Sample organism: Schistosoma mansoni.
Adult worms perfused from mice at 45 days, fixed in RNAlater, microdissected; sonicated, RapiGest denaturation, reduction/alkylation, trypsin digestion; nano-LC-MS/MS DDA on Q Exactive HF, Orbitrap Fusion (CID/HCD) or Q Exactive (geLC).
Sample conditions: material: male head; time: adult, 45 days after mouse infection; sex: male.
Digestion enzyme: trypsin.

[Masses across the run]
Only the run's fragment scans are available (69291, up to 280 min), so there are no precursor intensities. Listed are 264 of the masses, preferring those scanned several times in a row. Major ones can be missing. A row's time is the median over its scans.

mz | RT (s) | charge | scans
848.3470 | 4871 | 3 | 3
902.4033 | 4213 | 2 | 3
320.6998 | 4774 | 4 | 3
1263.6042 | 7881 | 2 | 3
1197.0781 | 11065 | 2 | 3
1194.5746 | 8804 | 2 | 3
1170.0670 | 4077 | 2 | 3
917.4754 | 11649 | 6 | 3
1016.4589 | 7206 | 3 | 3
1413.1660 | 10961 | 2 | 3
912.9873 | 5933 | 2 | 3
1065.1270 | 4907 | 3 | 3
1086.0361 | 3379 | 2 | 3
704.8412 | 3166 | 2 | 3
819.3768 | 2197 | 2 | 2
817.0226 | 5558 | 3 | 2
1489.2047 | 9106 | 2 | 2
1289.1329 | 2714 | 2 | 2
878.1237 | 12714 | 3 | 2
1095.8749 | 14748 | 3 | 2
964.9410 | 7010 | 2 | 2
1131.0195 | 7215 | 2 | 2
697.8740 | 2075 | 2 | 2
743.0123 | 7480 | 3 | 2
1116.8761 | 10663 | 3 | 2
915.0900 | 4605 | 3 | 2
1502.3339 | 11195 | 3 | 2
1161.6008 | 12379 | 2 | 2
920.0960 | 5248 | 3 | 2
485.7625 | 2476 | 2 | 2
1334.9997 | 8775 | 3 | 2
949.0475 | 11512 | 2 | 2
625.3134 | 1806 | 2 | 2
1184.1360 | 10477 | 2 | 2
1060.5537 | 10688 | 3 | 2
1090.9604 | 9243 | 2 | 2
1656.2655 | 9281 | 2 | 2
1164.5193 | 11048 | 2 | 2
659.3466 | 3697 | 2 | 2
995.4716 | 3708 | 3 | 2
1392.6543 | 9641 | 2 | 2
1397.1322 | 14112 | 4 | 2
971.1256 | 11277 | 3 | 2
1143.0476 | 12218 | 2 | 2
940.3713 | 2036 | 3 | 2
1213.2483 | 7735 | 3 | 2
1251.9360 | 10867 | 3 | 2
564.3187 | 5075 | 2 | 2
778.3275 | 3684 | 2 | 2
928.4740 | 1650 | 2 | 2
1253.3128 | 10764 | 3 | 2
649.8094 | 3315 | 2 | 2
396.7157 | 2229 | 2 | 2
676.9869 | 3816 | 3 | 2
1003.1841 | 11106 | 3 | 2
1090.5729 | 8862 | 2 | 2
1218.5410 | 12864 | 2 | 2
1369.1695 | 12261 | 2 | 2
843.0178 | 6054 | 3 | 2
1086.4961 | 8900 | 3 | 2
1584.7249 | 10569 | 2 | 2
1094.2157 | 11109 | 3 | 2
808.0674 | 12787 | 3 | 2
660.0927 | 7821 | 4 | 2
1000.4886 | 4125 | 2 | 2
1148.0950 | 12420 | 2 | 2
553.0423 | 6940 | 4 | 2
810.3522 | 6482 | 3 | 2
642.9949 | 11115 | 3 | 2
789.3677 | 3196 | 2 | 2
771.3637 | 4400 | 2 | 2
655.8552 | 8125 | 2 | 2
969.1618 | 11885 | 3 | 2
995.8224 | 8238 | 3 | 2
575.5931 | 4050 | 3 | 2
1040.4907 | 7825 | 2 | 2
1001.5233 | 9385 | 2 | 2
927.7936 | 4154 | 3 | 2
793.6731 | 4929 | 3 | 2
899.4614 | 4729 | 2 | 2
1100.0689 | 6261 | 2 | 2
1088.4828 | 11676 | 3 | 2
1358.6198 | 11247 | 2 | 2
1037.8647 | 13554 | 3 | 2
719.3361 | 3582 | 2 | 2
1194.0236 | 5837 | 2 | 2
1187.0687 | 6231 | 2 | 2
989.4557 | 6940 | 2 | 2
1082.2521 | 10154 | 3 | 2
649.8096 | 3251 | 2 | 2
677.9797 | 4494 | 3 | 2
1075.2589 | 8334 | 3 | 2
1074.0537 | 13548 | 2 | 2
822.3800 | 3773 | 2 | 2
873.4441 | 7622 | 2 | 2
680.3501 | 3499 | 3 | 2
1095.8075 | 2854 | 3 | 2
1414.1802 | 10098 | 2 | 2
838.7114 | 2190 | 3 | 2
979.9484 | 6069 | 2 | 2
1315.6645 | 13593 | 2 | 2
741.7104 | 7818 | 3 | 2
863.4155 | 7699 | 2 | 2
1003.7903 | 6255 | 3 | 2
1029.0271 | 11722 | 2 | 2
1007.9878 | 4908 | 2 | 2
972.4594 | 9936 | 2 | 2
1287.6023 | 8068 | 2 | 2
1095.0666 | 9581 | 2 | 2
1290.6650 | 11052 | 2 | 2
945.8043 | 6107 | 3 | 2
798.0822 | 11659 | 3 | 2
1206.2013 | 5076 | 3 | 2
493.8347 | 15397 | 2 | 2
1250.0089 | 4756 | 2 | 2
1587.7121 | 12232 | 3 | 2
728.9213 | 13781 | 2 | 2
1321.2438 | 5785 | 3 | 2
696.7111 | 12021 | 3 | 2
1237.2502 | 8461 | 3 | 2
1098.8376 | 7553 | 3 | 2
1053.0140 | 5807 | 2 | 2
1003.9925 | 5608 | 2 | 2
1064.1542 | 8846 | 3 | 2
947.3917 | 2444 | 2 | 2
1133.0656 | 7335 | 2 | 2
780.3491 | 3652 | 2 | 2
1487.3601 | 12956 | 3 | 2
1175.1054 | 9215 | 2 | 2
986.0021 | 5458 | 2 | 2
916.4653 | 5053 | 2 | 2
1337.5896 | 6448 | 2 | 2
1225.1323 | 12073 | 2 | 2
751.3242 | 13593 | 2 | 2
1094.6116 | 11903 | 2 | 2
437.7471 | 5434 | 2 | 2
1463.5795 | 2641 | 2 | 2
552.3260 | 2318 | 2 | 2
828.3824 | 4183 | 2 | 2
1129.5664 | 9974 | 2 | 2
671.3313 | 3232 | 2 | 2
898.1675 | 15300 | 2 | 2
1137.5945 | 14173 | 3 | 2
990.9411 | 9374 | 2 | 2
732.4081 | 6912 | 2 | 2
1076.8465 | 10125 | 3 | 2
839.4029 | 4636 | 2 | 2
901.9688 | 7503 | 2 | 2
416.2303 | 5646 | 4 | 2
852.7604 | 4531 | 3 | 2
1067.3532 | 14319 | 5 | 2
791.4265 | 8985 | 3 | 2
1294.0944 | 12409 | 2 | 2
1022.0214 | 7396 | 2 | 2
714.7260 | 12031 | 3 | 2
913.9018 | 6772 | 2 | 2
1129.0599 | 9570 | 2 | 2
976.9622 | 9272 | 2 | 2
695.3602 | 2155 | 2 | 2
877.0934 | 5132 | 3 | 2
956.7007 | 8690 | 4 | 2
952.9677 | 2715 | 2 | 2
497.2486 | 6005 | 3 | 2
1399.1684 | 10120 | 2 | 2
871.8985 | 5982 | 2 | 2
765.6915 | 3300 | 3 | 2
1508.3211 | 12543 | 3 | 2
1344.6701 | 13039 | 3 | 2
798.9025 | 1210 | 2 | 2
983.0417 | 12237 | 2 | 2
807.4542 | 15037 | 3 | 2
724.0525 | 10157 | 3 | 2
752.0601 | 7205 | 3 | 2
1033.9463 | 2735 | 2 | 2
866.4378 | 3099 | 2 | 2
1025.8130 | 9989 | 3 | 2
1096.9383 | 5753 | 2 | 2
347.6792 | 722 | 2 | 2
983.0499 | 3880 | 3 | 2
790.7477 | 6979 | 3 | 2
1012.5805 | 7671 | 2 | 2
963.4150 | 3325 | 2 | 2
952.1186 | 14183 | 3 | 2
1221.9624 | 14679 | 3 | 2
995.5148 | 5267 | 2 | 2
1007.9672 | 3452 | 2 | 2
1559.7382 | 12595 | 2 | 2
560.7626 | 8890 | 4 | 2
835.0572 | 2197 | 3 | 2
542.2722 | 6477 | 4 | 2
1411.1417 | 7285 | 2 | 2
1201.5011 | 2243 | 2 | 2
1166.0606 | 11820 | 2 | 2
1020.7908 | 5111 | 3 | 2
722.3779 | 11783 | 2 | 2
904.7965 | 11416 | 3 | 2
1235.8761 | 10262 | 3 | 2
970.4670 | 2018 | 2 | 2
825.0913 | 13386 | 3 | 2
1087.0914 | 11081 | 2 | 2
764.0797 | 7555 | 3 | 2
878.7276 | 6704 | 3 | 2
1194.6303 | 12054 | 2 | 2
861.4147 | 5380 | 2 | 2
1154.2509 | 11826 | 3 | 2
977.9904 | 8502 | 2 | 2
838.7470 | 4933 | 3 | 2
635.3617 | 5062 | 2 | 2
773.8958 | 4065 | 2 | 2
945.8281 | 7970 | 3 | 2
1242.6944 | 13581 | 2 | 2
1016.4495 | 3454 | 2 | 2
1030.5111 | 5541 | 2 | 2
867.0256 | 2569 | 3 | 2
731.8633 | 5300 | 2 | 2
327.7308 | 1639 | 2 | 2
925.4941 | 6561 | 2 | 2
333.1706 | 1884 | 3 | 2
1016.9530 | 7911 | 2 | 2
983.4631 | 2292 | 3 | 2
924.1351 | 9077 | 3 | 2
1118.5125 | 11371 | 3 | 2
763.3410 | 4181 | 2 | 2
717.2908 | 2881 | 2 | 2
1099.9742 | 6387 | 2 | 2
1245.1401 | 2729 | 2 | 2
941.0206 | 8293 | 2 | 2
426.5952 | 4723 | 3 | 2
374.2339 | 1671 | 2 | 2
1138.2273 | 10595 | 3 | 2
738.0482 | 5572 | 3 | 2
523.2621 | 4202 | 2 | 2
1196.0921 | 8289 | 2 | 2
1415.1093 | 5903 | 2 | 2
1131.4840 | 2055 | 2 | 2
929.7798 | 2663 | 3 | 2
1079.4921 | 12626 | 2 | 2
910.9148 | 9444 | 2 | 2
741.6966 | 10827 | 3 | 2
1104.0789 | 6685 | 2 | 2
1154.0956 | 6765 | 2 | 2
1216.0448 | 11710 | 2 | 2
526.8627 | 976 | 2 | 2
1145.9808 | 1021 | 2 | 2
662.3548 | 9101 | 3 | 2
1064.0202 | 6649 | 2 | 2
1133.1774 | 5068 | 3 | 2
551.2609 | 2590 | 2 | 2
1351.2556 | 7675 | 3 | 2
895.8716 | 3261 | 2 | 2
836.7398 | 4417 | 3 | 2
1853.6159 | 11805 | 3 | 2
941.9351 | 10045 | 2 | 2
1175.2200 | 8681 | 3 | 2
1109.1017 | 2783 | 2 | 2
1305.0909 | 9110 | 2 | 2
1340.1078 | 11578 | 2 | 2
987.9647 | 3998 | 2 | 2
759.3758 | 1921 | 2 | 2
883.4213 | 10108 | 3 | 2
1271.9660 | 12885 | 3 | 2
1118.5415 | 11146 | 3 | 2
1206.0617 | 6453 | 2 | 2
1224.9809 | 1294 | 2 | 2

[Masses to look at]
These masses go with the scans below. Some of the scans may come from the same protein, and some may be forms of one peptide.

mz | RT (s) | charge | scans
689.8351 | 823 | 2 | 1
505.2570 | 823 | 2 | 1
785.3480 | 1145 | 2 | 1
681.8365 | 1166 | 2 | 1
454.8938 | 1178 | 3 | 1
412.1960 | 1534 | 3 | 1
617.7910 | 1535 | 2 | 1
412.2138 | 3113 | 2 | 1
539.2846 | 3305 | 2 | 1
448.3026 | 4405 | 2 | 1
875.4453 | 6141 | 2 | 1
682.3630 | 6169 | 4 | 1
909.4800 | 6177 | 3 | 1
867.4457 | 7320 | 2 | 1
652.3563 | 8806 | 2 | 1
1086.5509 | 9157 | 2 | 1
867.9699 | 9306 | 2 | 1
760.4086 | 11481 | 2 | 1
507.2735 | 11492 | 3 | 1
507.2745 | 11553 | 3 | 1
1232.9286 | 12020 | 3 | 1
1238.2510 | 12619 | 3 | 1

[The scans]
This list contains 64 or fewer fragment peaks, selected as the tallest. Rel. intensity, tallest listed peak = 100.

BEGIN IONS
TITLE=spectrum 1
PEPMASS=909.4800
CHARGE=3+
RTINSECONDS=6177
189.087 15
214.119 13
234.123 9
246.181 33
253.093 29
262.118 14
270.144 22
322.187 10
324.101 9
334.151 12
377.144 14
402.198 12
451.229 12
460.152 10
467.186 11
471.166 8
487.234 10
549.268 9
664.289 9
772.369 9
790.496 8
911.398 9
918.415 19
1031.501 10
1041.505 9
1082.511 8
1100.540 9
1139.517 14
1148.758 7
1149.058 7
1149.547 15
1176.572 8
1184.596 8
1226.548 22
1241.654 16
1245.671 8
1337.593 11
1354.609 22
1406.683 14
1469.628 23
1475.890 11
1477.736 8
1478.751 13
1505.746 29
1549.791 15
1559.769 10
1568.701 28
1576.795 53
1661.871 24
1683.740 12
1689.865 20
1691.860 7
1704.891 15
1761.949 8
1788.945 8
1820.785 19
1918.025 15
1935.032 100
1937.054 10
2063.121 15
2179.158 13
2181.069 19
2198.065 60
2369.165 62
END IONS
Annotated peaks:
y2 +VK 246.18
y11 1148.76
y14 +VNN 1475.89
y18 1935.03
y19 +K 2063.12
b2 +TS 189.09
b4 +VN 402.20
b5 +F 549.27
b6 +D 664.29
b20 2198.07
b21 2+ +V 1149.06
b22 2+ +A 1184.60
y18-NH3 1918.03
b3-H2O 270.14
b20-NH3 2181.07
int(NFD) 377.14
int(PSC(cam)D) 460.15
Best match: TSVNFDKPSC(cam)DVNNPRPVIGVAIVK - 0.90

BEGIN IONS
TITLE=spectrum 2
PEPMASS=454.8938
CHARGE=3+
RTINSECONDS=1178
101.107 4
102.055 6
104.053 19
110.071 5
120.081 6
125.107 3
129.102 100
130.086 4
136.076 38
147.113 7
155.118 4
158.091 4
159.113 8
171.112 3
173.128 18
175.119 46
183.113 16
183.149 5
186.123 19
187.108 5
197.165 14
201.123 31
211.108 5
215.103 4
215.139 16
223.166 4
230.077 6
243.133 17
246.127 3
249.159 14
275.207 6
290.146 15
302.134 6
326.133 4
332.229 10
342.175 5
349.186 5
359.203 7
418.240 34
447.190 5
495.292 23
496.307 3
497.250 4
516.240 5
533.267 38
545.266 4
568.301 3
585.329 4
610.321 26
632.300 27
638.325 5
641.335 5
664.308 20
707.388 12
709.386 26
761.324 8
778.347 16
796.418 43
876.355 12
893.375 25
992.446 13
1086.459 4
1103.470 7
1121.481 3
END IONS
Annotated peaks:
y1 +R 175.12
y2 +D 290.15
y3 +K 418.24
y4 +D 533.27
y5 +M 664.31
y6 +N 778.35
y7 +D 893.38
y7 2+ 447.19
y8 +V 992.45
y9 +E 1121.48
b5 585.33
y1-NH3 158.09
y4-NH3 516.24
y6-NH3 761.32
y7-NH3 876.36
y9-H2O 1103.47
b5-NH3 568.30
a1 101.11
imm E 102.06
imm M 104.05
Best match: KIEVDNMDKDR - 0.99
Likely also present: LSVDYGKK, 2+, precursor 455.26. Ions: y1 147.11, b2 201.12, y2 275.21, y3 332.23, y4 495.29, y5 610.32, y6 709.39, y7 796.42

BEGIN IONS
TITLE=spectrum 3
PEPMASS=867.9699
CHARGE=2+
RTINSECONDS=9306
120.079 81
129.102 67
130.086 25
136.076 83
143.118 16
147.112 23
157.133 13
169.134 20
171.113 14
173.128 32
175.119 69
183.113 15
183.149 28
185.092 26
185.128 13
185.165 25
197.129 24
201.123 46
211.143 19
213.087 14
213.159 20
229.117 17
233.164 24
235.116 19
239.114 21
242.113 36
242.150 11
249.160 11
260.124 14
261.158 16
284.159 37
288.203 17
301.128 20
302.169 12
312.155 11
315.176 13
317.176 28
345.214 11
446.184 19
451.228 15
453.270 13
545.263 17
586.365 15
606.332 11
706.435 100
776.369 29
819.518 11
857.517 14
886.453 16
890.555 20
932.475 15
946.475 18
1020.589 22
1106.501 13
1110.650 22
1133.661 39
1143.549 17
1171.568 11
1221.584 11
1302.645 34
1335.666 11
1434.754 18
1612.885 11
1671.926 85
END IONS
Annotated peaks:
y1 +R 175.12
y2 +L 288.20
y8 857.52
y9 +Y 1020.59
y10 +L 1133.66
b4 446.18
imm Y 136.08
Best match: SKDDGVLYTIAGNLLR - 0.70

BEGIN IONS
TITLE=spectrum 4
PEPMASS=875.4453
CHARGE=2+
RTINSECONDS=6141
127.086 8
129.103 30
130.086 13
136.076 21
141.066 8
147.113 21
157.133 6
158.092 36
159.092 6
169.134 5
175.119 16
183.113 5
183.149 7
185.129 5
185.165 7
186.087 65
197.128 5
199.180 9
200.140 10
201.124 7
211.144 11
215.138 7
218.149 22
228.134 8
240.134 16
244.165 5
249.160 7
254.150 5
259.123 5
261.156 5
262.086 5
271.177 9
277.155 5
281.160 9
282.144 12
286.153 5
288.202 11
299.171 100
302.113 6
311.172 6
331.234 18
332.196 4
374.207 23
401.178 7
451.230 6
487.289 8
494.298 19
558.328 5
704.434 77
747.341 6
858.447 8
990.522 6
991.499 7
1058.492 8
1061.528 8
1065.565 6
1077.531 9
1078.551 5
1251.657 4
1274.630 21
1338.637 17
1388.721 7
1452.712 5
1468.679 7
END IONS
Annotated peaks:
y1 +K 147.11
y2 +A 218.15
y3 +I 331.23
y4 +Y 494.30
y6 +PL 704.43
y9 +GND 990.52
y13 1338.64
b2 +NA 186.09
b3 +I 299.17
y1-H2O 129.10
y1-NH3 130.09
y2-H2O 200.14
y2-NH3 201.12
y13-CH4SO 1274.63
b3-H2O 281.16
b3-NH3 282.14
a2 158.09
a3 271.18
int(AI-CO) 157.13
int(PL-CO) 183.15
int(AI) 185.13
int(PL) 211.14
int(IGG) 228.13
int(LY-CO) 249.16
int(GGM(ox)) 262.09
int(LY) 277.16
int(PLY) 374.21
int(PLYI) 487.29
int(PLYIA) 558.33
imm Y 136.08
Best match: NAIIGGM(ox)SGNDPLYIAK - 0.99

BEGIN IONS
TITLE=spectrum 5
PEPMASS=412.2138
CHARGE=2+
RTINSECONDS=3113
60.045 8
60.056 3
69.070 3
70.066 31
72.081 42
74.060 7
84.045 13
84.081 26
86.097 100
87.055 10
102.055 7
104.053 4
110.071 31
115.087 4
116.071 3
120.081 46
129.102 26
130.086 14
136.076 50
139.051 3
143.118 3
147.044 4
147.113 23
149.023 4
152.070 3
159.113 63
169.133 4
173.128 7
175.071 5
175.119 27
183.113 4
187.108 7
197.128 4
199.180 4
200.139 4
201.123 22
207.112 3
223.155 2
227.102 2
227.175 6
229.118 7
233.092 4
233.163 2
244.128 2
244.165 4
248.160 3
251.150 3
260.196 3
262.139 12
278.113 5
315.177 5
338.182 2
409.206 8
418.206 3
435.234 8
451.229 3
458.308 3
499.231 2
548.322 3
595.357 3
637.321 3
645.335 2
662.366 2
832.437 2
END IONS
Annotated peaks:
y1 +K 147.11
y2 +D 262.14
y3 +F 409.21
y5 +DL 637.32
b2 +SV 187.11
y1-H2O 129.10
y1-NH3 130.09
y2-H2O 244.13
a1 60.05
a2 159.11
int(DL-CO) 201.12
int(DL) 229.12
imm V 72.08
imm K-NH3 84.08
imm L/I 86.10
imm F 120.08
Best match: SVDLFDK - 0.95

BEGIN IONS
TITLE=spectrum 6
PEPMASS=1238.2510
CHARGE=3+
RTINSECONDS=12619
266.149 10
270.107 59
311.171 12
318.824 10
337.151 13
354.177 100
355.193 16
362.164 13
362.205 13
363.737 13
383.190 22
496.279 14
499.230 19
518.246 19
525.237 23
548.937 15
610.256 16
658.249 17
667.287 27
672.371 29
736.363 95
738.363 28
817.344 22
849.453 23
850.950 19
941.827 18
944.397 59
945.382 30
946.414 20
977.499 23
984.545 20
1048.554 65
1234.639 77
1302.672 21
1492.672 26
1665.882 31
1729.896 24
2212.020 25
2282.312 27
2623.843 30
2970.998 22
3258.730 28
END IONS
Annotated peaks:
y3 +NTK 362.21
y6 +NM(ox)L 736.36
y7 +I 849.45
y8 +Q 977.50
y9 +A 1048.55
y11 +SV 1234.64
y16 1729.90
b4 499.23
y9-CH4SO 984.55
b5-NH3 610.26
b6-NH3 667.29
b8-NH3 944.40
int(PDG) 270.11
int(PQQ) 354.18
int(PDGL) 383.19
int(PQQGN) 525.24
Best match: C(cam)LPQQGNYEFASTLVC(cam)DPDGLLSVAQINM(ox)LNTK - 0.90

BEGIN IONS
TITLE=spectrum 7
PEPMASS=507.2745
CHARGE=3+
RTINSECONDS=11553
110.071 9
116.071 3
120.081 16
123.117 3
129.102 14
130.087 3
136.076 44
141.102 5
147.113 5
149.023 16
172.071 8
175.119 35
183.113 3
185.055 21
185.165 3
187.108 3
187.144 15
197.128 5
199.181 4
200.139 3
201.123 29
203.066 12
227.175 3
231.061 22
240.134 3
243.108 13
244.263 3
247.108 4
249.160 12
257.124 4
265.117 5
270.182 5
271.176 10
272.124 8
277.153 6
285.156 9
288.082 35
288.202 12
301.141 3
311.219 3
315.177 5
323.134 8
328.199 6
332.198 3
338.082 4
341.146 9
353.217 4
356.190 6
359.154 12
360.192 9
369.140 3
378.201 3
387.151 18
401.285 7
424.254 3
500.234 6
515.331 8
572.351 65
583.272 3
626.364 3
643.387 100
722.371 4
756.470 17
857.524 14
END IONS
Annotated peaks:
y1 +R 175.12
y2 +L 288.20
y3 +L 401.29
y4 +N 515.33
y5 +G 572.35
y6 +A 643.39
y7 +I 756.47
y8 +T 857.52
b2 +DD 231.06
b3 +G 288.08
b4 +V 387.15
b5 +L 500.23
y2-NH3 271.18
y6-NH3 626.36
b4-H2O 369.14
a2 203.07
a4 359.15
int(GN) 172.07
int(LL-CO) 199.18
int(LL) 227.18
int(AGN) 243.11
int(YT-H2O) 247.11
int(LY-CO) 249.16
int(YT) 265.12
int(GVL) 270.18
int(DGV) 272.12
int(LY) 277.15
int(GNL) 285.16
int(IAGN) 356.19
int(LYT-H2O) 360.19
int(LYT) 378.20
imm Y 136.08
Best match: DDGVLYTIAGNLLR - 0.99

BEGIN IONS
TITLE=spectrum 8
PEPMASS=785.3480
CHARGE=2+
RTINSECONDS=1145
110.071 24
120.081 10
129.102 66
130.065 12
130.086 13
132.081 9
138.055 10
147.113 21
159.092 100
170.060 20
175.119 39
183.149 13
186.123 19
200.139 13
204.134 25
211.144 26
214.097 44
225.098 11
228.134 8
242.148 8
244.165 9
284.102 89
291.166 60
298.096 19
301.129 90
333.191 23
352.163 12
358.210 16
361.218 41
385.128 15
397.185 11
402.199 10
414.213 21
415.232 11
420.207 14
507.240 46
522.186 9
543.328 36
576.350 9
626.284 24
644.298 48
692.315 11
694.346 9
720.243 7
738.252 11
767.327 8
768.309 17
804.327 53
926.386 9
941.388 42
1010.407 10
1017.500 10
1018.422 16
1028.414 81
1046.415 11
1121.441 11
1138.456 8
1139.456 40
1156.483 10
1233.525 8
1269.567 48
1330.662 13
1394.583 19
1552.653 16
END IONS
Annotated peaks:
y1 +K 147.11
y2 +G 204.13
y3 +S 291.17
y4 +E 420.21
y5 +S 507.24
y6 +H 644.30
y7 +C(cam) 804.33
y8 +H 941.39
y9 +S 1028.41
y10 +Q 1156.48
y11 +L 1269.57
b2 +WN 301.13
b3 +L 414.21
b7 926.39
y1-H2O 129.10
y1-NH3 130.09
y2-H2O 186.12
y4-H2O 402.20
y6-H2O 626.28
y9-H2O 1010.41
y10-NH3 1139.46
b2-NH3 284.10
b3-NH3 397.19
b8-NH3 1046.42
int(NL-CO) 200.14
int(SH) 225.10
int(NL) 228.13
int(LQ) 242.15
int(HC(cam)) 298.10
int(SHC(cam)) 385.13
int(SHC(cam)H) 522.19
imm H 110.07
imm W 159.09
Best match: WNLQSHC(cam)HSESGK - 0.99

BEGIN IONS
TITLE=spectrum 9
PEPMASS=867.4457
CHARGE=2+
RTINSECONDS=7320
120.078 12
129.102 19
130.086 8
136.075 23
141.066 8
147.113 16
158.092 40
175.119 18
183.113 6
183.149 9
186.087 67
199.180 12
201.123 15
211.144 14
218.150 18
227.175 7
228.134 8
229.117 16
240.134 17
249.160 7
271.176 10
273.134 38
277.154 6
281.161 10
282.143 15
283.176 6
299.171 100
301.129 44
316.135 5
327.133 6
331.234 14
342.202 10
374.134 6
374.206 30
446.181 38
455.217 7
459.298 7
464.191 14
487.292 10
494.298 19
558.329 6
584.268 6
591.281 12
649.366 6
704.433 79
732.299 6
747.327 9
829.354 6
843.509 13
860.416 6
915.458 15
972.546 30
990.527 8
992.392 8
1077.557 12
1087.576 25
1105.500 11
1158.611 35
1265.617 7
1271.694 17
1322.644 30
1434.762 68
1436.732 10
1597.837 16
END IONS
Compared with scan 4, this peptide measures about 16.00 Da lighter. Recurring here: that scan's b2, b3, y1, y2, y3, y4, y6 and y9. Moved by the same mass: scan 4's y13 to 1322.64.
Annotated peaks:
y1 +K 147.11
y2 +A 218.15
y3 +I 331.23
y4 +Y 494.30
y6 +PL 704.43
y9 +GND 990.53
y10 +S 1077.56
y12 +GM 1265.62
y13 +G 1322.64
b2 +NA 186.09
b3 +I 299.17
y1-H2O 129.10
y1-NH3 130.09
y2-NH3 201.12
b3-H2O 281.16
b3-NH3 282.14
a2 158.09
a3 271.18
int(PL-CO) 183.15
int(II-CO) 199.18
int(PL) 211.14
int(II) 227.18
int(IGG) 228.13
int(LY-CO) 249.16
int(LY) 277.15
int(SGND) 374.13
int(PLY) 374.21
int(PLYI) 487.29
int(PLYIA) 558.33
imm Y 136.08
Best match: NAIIGGMSGNDPLYIAK - 0.99

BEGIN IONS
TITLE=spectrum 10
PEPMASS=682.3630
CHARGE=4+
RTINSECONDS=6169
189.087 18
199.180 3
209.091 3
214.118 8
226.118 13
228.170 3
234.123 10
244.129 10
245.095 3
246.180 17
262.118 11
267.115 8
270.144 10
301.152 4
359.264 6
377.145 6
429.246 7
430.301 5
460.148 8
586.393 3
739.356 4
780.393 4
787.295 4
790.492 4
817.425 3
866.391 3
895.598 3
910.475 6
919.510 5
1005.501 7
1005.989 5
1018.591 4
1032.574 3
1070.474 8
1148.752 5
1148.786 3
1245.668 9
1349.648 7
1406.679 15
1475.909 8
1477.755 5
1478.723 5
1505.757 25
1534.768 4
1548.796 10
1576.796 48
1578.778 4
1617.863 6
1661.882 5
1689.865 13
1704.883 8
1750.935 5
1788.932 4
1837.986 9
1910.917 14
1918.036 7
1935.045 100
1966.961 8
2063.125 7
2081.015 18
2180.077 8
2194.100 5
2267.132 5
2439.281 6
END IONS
The same neutral mass as scan 1, in a different charge state and at about the same time. The peaks in common include scan 1's b2, y2, y11, y14, y18 and y19.
Annotated peaks:
y2 +VK 246.18
y3 +I 359.26
y4 +A 430.30
y6 +GV 586.39
y9 +PVI 895.60
y11 +PR 1148.75
y14 +VNN 1475.91
y16 +C(cam)D 1750.94
y17 +S 1837.99
y17 2+ 919.51
y18 +P 1935.05
y19 +K 2063.13
y22 +NFD 2439.28
b2 +TS 189.09
y2-H2O 228.17
y18-NH3 1918.04
b3-H2O 270.14
b20-H2O 2180.08
int(VN) 214.12
int(NF-CO) 234.12
int(DK) 244.13
int(NF) 262.12
int(SVN) 301.15
int(NFD) 377.15
int(PSC(cam)D) 460.15
Best match: TSVNFDKPSC(cam)DVNNPRPVIGVAIVK - 0.99

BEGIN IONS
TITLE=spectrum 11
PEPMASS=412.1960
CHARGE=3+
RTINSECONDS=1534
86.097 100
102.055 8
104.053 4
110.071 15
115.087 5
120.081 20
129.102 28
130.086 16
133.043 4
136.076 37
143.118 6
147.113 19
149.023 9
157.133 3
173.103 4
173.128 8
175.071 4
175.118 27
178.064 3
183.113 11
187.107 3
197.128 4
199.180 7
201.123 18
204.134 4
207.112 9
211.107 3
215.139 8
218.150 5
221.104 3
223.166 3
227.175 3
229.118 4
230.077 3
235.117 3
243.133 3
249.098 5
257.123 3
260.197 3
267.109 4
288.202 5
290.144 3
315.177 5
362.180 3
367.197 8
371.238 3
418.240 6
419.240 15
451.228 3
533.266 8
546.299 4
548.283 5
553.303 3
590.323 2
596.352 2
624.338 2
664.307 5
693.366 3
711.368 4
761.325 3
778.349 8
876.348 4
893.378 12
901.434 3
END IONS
Relative to scan 2, the neutral mass is about 128.09 Da lighter. The peaks in common include that scan's y1, y2, y3, y4, y5, y6 and y7.
Annotated peaks:
y1 +R 175.12
y2 +D 290.14
y3 +K 418.24
y4 +D 533.27
y5 +M 664.31
y6 +N 778.35
y7 +D 893.38
b2 +IE 243.13
y6-NH3 761.33
y7-NH3 876.35
a2 215.14
imm L/I 86.10
imm E 102.06
imm M 104.05
Best match: IEVDNMDKDR - 0.99

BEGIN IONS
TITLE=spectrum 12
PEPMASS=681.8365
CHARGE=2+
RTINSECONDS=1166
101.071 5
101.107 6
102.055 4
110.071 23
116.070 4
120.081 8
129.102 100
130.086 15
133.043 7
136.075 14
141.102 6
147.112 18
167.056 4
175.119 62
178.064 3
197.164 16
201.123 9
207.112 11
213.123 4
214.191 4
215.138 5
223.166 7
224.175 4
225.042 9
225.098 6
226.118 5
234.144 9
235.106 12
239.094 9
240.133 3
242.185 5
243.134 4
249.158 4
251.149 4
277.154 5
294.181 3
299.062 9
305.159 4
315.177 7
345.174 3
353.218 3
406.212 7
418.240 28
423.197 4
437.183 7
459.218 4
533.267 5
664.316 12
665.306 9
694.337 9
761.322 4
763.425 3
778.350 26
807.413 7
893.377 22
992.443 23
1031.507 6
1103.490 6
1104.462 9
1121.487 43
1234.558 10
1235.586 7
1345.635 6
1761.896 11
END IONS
Same neutral mass as scan 2, at another charge and at about the same time. The peaks in common include that scan's y1, y3, y4, y6, y7, y8 and y9.
Annotated peaks:
y1 +R 175.12
y3 +KD 418.24
y4 +D 533.27
y6 +NM 778.35
y7 +D 893.38
y8 +V 992.44
y9 +E 1121.49
b2 +KI 242.19
y6-NH3 761.32
y9-NH3 1104.46
b2-H2O 224.18
b3-H2O 353.22
a1 101.11
a2 214.19
imm E 102.06
Best match: KIEVDNMDKDR - 0.99

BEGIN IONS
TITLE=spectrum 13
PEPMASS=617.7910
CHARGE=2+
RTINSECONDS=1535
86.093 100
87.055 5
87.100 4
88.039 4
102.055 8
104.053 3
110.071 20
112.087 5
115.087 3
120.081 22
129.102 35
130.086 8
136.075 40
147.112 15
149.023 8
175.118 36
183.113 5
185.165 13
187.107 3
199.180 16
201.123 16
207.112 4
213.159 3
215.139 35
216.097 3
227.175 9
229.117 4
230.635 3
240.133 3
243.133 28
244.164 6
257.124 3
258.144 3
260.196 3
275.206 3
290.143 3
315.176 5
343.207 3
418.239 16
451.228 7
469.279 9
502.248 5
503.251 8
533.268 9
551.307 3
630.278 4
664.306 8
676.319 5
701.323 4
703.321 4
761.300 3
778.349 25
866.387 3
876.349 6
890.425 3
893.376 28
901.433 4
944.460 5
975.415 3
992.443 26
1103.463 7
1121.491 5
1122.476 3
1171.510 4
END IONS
Same neutral mass as scan 11, in a different charge state and at about the same time. Recurring here: that scan's b2, y1, y2, y3, y4, y5, y6 and y7.
Annotated peaks:
y1 +R 175.12
y2 +D 290.14
y3 +K 418.24
y4 +D 533.27
y5 +M 664.31
y6 +N 778.35
y7 +D 893.38
y8 +V 992.44
y9 +E 1121.49
b2 +IE 243.13
y7-NH3 876.35
y8-NH3 975.42
a2 215.14
imm N 87.06
imm D 88.04
imm E 102.06
imm M 104.05
imm R-NH3 112.09
Best match: IEVDNMDKDR - 0.99

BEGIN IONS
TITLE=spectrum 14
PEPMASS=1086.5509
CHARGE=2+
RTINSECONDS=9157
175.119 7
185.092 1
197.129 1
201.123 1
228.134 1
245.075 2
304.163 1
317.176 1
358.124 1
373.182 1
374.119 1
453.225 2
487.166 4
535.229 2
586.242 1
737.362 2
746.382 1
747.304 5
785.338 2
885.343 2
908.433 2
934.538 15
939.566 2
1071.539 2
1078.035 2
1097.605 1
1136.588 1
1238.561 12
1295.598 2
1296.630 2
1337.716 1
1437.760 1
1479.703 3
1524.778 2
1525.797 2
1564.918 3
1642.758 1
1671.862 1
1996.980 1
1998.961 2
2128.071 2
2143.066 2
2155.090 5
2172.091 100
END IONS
Annotated peaks:
y1 +R 175.12
y2 +E 304.16
y8 934.54
y10 +SD 1136.59
y13 +TSI 1437.76
y14 +S 1524.78
y15 +F 1671.86
b3 +SRE 373.18
b11 1238.56
b12 +G 1295.60
b14 +IA 1479.70
b15 +Y 1642.76
precursor-NH3 2+ 1078.04
precursor 2172.09
Best match: SREQFSTSISDGIAYIIER - 0.99

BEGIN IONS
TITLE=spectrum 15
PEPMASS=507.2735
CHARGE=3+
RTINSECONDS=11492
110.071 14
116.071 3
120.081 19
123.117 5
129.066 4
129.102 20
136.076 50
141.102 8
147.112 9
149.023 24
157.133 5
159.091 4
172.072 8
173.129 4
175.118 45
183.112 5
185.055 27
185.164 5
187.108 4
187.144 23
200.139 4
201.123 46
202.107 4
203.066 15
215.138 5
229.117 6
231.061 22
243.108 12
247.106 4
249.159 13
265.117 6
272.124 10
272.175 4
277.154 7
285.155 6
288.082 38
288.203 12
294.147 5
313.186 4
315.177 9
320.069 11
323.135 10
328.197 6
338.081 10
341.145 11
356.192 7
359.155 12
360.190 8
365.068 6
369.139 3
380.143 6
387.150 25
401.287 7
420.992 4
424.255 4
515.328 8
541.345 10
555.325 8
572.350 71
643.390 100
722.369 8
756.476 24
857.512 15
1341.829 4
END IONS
The same precursor as scan 7. Recurring here: scan 7's y1, y2, y3, y4, y5, y6, y7 and y8.
Annotated peaks:
y1 +R 175.12
y2 +L 288.20
y3 +L 401.29
y4 +N 515.33
y5 +G 572.35
y6 +A 643.39
y7 +I 756.48
y8 +T 857.51
b2 +DD 231.06
b3 +G 288.08
b4 +V 387.15
y5-NH3 555.33
b4-H2O 369.14
a2 203.07
a4 359.16
int(AG) 129.07
int(GN) 172.07
int(TI-CO) 187.14
int(TI) 215.14
int(AGN) 243.11
int(YT-H2O) 247.11
int(LY-CO) 249.16
int(YT) 265.12
int(DGV) 272.12
int(LY) 277.15
int(GNL) 285.16
int(IAGN) 356.19
imm Y 136.08
Best match: DDGVLYTIAGNLLR - 0.99

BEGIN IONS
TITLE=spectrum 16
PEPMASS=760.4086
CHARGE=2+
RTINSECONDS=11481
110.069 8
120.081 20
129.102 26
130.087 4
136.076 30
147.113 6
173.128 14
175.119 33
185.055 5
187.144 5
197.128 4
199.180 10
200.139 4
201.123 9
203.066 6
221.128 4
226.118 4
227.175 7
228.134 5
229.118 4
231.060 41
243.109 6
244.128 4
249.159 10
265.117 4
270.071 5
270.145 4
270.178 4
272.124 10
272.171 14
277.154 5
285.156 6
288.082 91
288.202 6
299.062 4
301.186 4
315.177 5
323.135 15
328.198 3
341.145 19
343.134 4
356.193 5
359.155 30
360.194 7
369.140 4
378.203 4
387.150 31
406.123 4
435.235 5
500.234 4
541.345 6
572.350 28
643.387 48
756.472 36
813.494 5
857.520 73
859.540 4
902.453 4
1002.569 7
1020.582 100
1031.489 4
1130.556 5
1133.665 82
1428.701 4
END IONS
The same neutral mass as scan 7, at another charge. Shared peaks include scan 7's b4, b5, y1, y2, y5, y6, y7 and y8.
Annotated peaks:
y1 +R 175.12
y2 +L 288.20
y5 +GNL 572.35
y6 +A 643.39
y7 +I 756.47
y8 +T 857.52
y9 +Y 1020.58
y10 +L 1133.67
b2 +DD 231.06
b3 +G 288.08
b4 +V 387.15
b5 +L 500.23
y9-H2O 1002.57
b3-H2O 270.07
b4-H2O 369.14
a2 203.07
a4 359.16
int(LL-CO) 199.18
int(NL-CO) 200.14
int(LL) 227.18
int(NL) 228.13
int(AGN) 243.11
int(LY-CO) 249.16
int(YT) 265.12
int(DGV) 272.12
int(LY) 277.15
int(GNL) 285.16
int(IAGN) 356.19
int(LYT) 378.20
imm Y 136.08
Best match: DDGVLYTIAGNLLR - 0.99

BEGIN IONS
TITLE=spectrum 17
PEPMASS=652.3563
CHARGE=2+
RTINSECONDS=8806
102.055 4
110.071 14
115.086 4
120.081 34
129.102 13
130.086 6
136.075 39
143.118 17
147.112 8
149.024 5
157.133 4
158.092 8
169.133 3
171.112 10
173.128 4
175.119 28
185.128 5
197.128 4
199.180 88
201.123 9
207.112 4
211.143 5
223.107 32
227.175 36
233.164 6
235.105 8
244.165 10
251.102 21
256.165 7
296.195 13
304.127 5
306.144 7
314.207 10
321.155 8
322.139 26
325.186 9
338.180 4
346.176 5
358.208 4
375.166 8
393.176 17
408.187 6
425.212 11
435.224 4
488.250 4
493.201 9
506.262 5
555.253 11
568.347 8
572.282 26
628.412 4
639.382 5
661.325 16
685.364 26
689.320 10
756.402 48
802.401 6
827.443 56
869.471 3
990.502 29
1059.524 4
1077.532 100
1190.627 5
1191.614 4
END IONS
Annotated peaks:
y1 +R 175.12
y2 +Y 338.18
y3 +S 425.21
y4 +F 572.28
y5 +I 685.36
y6 +A 756.40
y7 +A 827.44
y8 +Y 990.50
y9 +S 1077.53
y10 +L 1190.63
b2 +LL 227.18
b3 +S 314.21
y1-NH3 158.09
y2-NH3 321.16
y3-NH3 408.19
y4-NH3 555.25
y9-H2O 1059.52
b3-H2O 296.20
a2 199.18
int(AI-CO) 157.13
int(LS-CO) 173.13
int(AI) 185.13
int(LS) 201.12
int(YA-CO) 207.11
int(SY-CO) 223.11
int(YA) 235.11
int(SY) 251.10
int(AAI) 256.17
int(SYA-H2O) 304.13
int(YAA) 306.14
int(SYA) 322.14
int(SYAA) 393.18
int(LSYA) 435.22
imm F 120.08
imm Y 136.08
Best match: LLSYAAIFSYR - 0.99

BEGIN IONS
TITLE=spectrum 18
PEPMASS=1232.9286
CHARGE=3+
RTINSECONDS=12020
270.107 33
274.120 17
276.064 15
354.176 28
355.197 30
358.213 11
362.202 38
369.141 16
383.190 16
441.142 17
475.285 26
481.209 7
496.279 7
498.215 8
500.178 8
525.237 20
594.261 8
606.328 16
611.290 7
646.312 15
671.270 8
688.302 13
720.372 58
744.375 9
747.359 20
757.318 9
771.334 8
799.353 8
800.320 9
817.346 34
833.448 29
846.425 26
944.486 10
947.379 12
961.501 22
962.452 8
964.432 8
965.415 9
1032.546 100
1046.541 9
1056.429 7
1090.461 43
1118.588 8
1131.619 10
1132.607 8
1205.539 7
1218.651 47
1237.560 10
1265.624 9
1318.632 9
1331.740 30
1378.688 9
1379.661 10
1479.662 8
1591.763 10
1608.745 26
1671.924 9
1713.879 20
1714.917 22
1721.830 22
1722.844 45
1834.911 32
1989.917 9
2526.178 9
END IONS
Annotated peaks:
y3 +NTK 362.20
y4 +L 475.29
y5 +M 606.33
y6 +N 720.37
y7 +I 833.45
y8 +Q 961.50
y9 +A 1032.55
y10 +V 1131.62
y11 +S 1218.65
y12 +L 1331.74
b2 +C(cam)L 274.12
b9 1090.46
y8-NH3 944.49
int(PDG) 270.11
int(PQQ) 354.18
int(PDGL) 383.19
int(PDGLL) 496.28
int(PQQGN) 525.24
int(PQQGNY) 688.30
Best match: C(cam)LPQQGNYEFASTLVC(cam)DPDGLLSVAQINMLNTK - 0.90
Likely also present: QAADMILLDDNFASIVTGVEEGR, 2+, precursor 1232.61. Ions: y6 646.31, y7 747.36, y8 846.43, y10 1046.54, y13 1378.69, y15 1608.75, y16 1721.83, y17 1834.91

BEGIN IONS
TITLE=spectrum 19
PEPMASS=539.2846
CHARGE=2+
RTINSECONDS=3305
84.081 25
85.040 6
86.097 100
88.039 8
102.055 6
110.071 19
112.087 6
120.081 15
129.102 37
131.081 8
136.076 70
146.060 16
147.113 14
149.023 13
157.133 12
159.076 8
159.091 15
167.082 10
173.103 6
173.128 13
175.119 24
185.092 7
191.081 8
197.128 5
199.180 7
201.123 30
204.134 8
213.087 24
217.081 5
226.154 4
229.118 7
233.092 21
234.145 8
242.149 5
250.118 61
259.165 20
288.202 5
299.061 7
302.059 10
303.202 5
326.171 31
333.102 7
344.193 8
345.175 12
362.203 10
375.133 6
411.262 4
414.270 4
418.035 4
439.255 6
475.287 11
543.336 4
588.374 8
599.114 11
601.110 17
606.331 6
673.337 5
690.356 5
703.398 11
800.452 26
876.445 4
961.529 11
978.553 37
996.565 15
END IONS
Annotated peaks:
y1 +K 147.11
y2 +S 234.15
y3 +Q 362.20
y4 +I 475.29
y5 +I 588.37
y6 +D 703.40
y7 +P 800.45
y1-H2O 129.10
y3-H2O 344.19
y3-NH3 345.18
a2 250.12
int(PDI) 326.17
int(PDII) 439.26
imm K-NH3 84.08
imm L/I 86.10
imm D 88.04
imm Y 136.08
Best match: NYPDIIQSK - 0.99

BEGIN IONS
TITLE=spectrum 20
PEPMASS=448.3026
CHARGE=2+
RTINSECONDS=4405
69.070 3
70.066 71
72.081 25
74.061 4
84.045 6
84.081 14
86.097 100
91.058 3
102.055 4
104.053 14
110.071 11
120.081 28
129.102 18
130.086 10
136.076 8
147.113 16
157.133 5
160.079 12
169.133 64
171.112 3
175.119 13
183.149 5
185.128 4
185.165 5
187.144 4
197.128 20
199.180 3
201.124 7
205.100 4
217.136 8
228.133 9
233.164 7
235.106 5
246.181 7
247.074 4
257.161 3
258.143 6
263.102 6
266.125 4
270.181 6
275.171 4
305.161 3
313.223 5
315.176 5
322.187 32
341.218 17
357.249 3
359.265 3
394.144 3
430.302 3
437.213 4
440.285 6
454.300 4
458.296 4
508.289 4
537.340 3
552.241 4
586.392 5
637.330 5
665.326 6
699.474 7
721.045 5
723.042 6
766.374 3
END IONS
Compared with scan 10, the neutral mass is about 1830.83 Da lighter. Shared peaks include scan 10's y2, y3, y4 and y6.
Annotated peaks:
y1 +K 147.11
y2 +V 246.18
y3 +I 359.27
y4 +A 430.30
y6 +GV 586.39
y7 +I 699.47
b2 +PV 197.13
b6 537.34
y1-H2O 129.10
y1-NH3 130.09
a2 169.13
int(AI-CO) 157.13
int(IG) 171.11
int(AI) 185.13
int(GVA) 228.13
int(VIG) 270.18
int(IGVA) 341.22
imm P 70.07
imm V 72.08
imm K-NH3 84.08
imm L/I 86.10
Best match: PVIGVAIVK - 0.85

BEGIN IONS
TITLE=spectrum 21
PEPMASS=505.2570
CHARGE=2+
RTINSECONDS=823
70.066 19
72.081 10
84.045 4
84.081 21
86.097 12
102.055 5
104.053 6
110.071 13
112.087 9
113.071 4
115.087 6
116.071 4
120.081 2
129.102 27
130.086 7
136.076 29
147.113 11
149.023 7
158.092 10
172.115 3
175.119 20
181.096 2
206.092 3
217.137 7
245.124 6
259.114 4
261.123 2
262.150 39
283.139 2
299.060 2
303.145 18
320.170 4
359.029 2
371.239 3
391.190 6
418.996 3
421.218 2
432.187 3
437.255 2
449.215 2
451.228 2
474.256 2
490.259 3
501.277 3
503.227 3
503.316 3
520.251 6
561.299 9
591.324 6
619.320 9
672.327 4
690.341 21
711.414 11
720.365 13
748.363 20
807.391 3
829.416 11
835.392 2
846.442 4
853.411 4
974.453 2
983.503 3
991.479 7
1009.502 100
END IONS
Annotated peaks:
y1 +R 175.12
y2 +S 262.15
y3 +E 391.19
y4 +V 490.26
y5 +A 561.30
y6 +E 690.34
y7 +R 846.44
b2 +YR 320.17
b3 +E 449.22
b4 +A 520.25
b5 +V 619.32
b6 +E 748.36
b7 +S 835.39
y1-NH3 158.09
y2-NH3 245.12
y6-H2O 672.33
y7-NH3 829.42
b2-NH3 303.15
b3-NH3 432.19
b4-NH3 503.23
a3 421.22
a5 591.32
a6 720.37
precursor 1009.50
imm V 72.08
imm E-H2O 84.05
imm E 102.06
imm R-NH3 112.09
imm Y 136.08
Best match: YREAVESR - 0.99

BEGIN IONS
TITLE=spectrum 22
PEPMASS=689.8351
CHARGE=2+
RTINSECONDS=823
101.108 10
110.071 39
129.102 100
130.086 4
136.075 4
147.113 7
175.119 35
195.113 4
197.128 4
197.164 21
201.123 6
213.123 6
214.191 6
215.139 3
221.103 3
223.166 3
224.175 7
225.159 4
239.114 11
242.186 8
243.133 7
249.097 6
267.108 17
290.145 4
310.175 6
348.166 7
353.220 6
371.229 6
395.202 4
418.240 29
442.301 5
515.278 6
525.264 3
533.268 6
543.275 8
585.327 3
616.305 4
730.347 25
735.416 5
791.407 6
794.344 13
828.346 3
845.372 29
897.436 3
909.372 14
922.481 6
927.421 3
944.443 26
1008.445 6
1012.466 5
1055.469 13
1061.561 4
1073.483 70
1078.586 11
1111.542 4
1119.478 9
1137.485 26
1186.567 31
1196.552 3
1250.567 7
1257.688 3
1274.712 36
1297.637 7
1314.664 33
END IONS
Relative to scan 2, the neutral mass is about 16.00 Da heavier. Recurring here: that scan's b5, y1, y2, y3 and y4. Shifted by that mass: that scan's y6 to 794.34, y7 to 909.37, y8 to 1008.45, y9 to 1137.49.
Annotated peaks:
y1 +R 175.12
y2 +D 290.15
y3 +K 418.24
y4 +D 533.27
y6 +NM(ox) 794.34
y7 +D 909.37
y8 +V 1008.45
y9 +E 1137.49
y10 +I 1250.57
b2 +KI 242.19
b3 +E 371.23
b5 +VD 585.33
y5-CH4SO 616.31
y6-CH4SO 730.35
y7-CH4SO 845.37
y8-CH4SO 944.44
y9-CH4SO 1073.48
y9-H2O 1119.48
y10-CH4SO 1186.57
b2-H2O 224.18
b2-NH3 225.16
b3-H2O 353.22
b8-CH4SO 897.44
a1 101.11
a2 214.19
Best match: KIEVDNM(ox)DKDR - 0.99

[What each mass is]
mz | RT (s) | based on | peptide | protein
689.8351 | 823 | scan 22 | KIEVDNM(ox)DKDR | TPM domain-containing protein (G4VT07)
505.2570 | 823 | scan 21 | YREAVESR | TPM domain-containing protein (G4VT07)
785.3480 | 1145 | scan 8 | WNLQSHC(cam)HSESGK | TPM domain-containing protein (G4VT07)
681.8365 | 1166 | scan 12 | KIEVDNMDKDR | TPM domain-containing protein (G4VT07)
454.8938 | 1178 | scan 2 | KIEVDNMDKDR | TPM domain-containing protein (G4VT07)
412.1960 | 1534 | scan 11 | IEVDNMDKDR | TPM domain-containing protein (G4VT07)
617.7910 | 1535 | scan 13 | IEVDNMDKDR | TPM domain-containing protein (G4VT07)
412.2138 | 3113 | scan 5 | SVDLFDK | TPM domain-containing protein (G4VT07)
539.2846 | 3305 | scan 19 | NYPDIIQSK | TPM domain-containing protein (G4VT07)
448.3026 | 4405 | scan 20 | PVIGVAIVK | TPM domain-containing protein (G4VT07)
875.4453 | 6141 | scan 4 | NAIIGGM(ox)SGNDPLYIAK | DUF3421 domain-containing protein (A0A5K4FBP2)
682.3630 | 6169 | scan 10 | TSVNFDKPSC(cam)DVNNPRPVIGVAIVK | TPM domain-containing protein (G4VT07)
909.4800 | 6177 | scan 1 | TSVNFDKPSC(cam)DVNNPRPVIGVAIVK | TPM domain-containing protein (G4VT07)
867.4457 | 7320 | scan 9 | NAIIGGMSGNDPLYIAK | DUF3421 domain-containing protein (A0A5K4FBP2)
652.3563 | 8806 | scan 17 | LLSYAAIFSYR | TPM domain-containing protein (G4VT07)
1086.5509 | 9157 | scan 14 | SREQFSTSISDGIAYIIER | TPM domain-containing protein (G4VT07)
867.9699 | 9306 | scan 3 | SKDDGVLYTIAGNLLR (uncertain) | TPM domain-containing protein (G4VT07), if the peptide is right
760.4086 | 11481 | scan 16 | DDGVLYTIAGNLLR | TPM domain-containing protein (G4VT07)
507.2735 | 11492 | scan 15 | DDGVLYTIAGNLLR | TPM domain-containing protein (G4VT07)
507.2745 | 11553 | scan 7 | DDGVLYTIAGNLLR | TPM domain-containing protein (G4VT07)
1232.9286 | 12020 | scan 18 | C(cam)LPQQGNYEFASTLVC(cam)DPDGLLSVAQINMLNTK | TPM domain-containing protein (G4VT07)
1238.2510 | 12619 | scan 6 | C(cam)LPQQGNYEFASTLVC(cam)DPDGLLSVAQINM(ox)LNTK | TPM domain-containing protein (G4VT07)

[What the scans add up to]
- Scans 1, 2, 5, 6, 7, 8, 10, 11, 12, 13, 14, 15, 16, 17, 18, 19, 20, 21 and 22: 12 peptides of TPM domain-containing protein (G4VT07). These scans cover residues 33-41, 44-76, 82-128, 133-145, 153-166 and 181-214 of its 216 residues. Scan 3 may belong here too.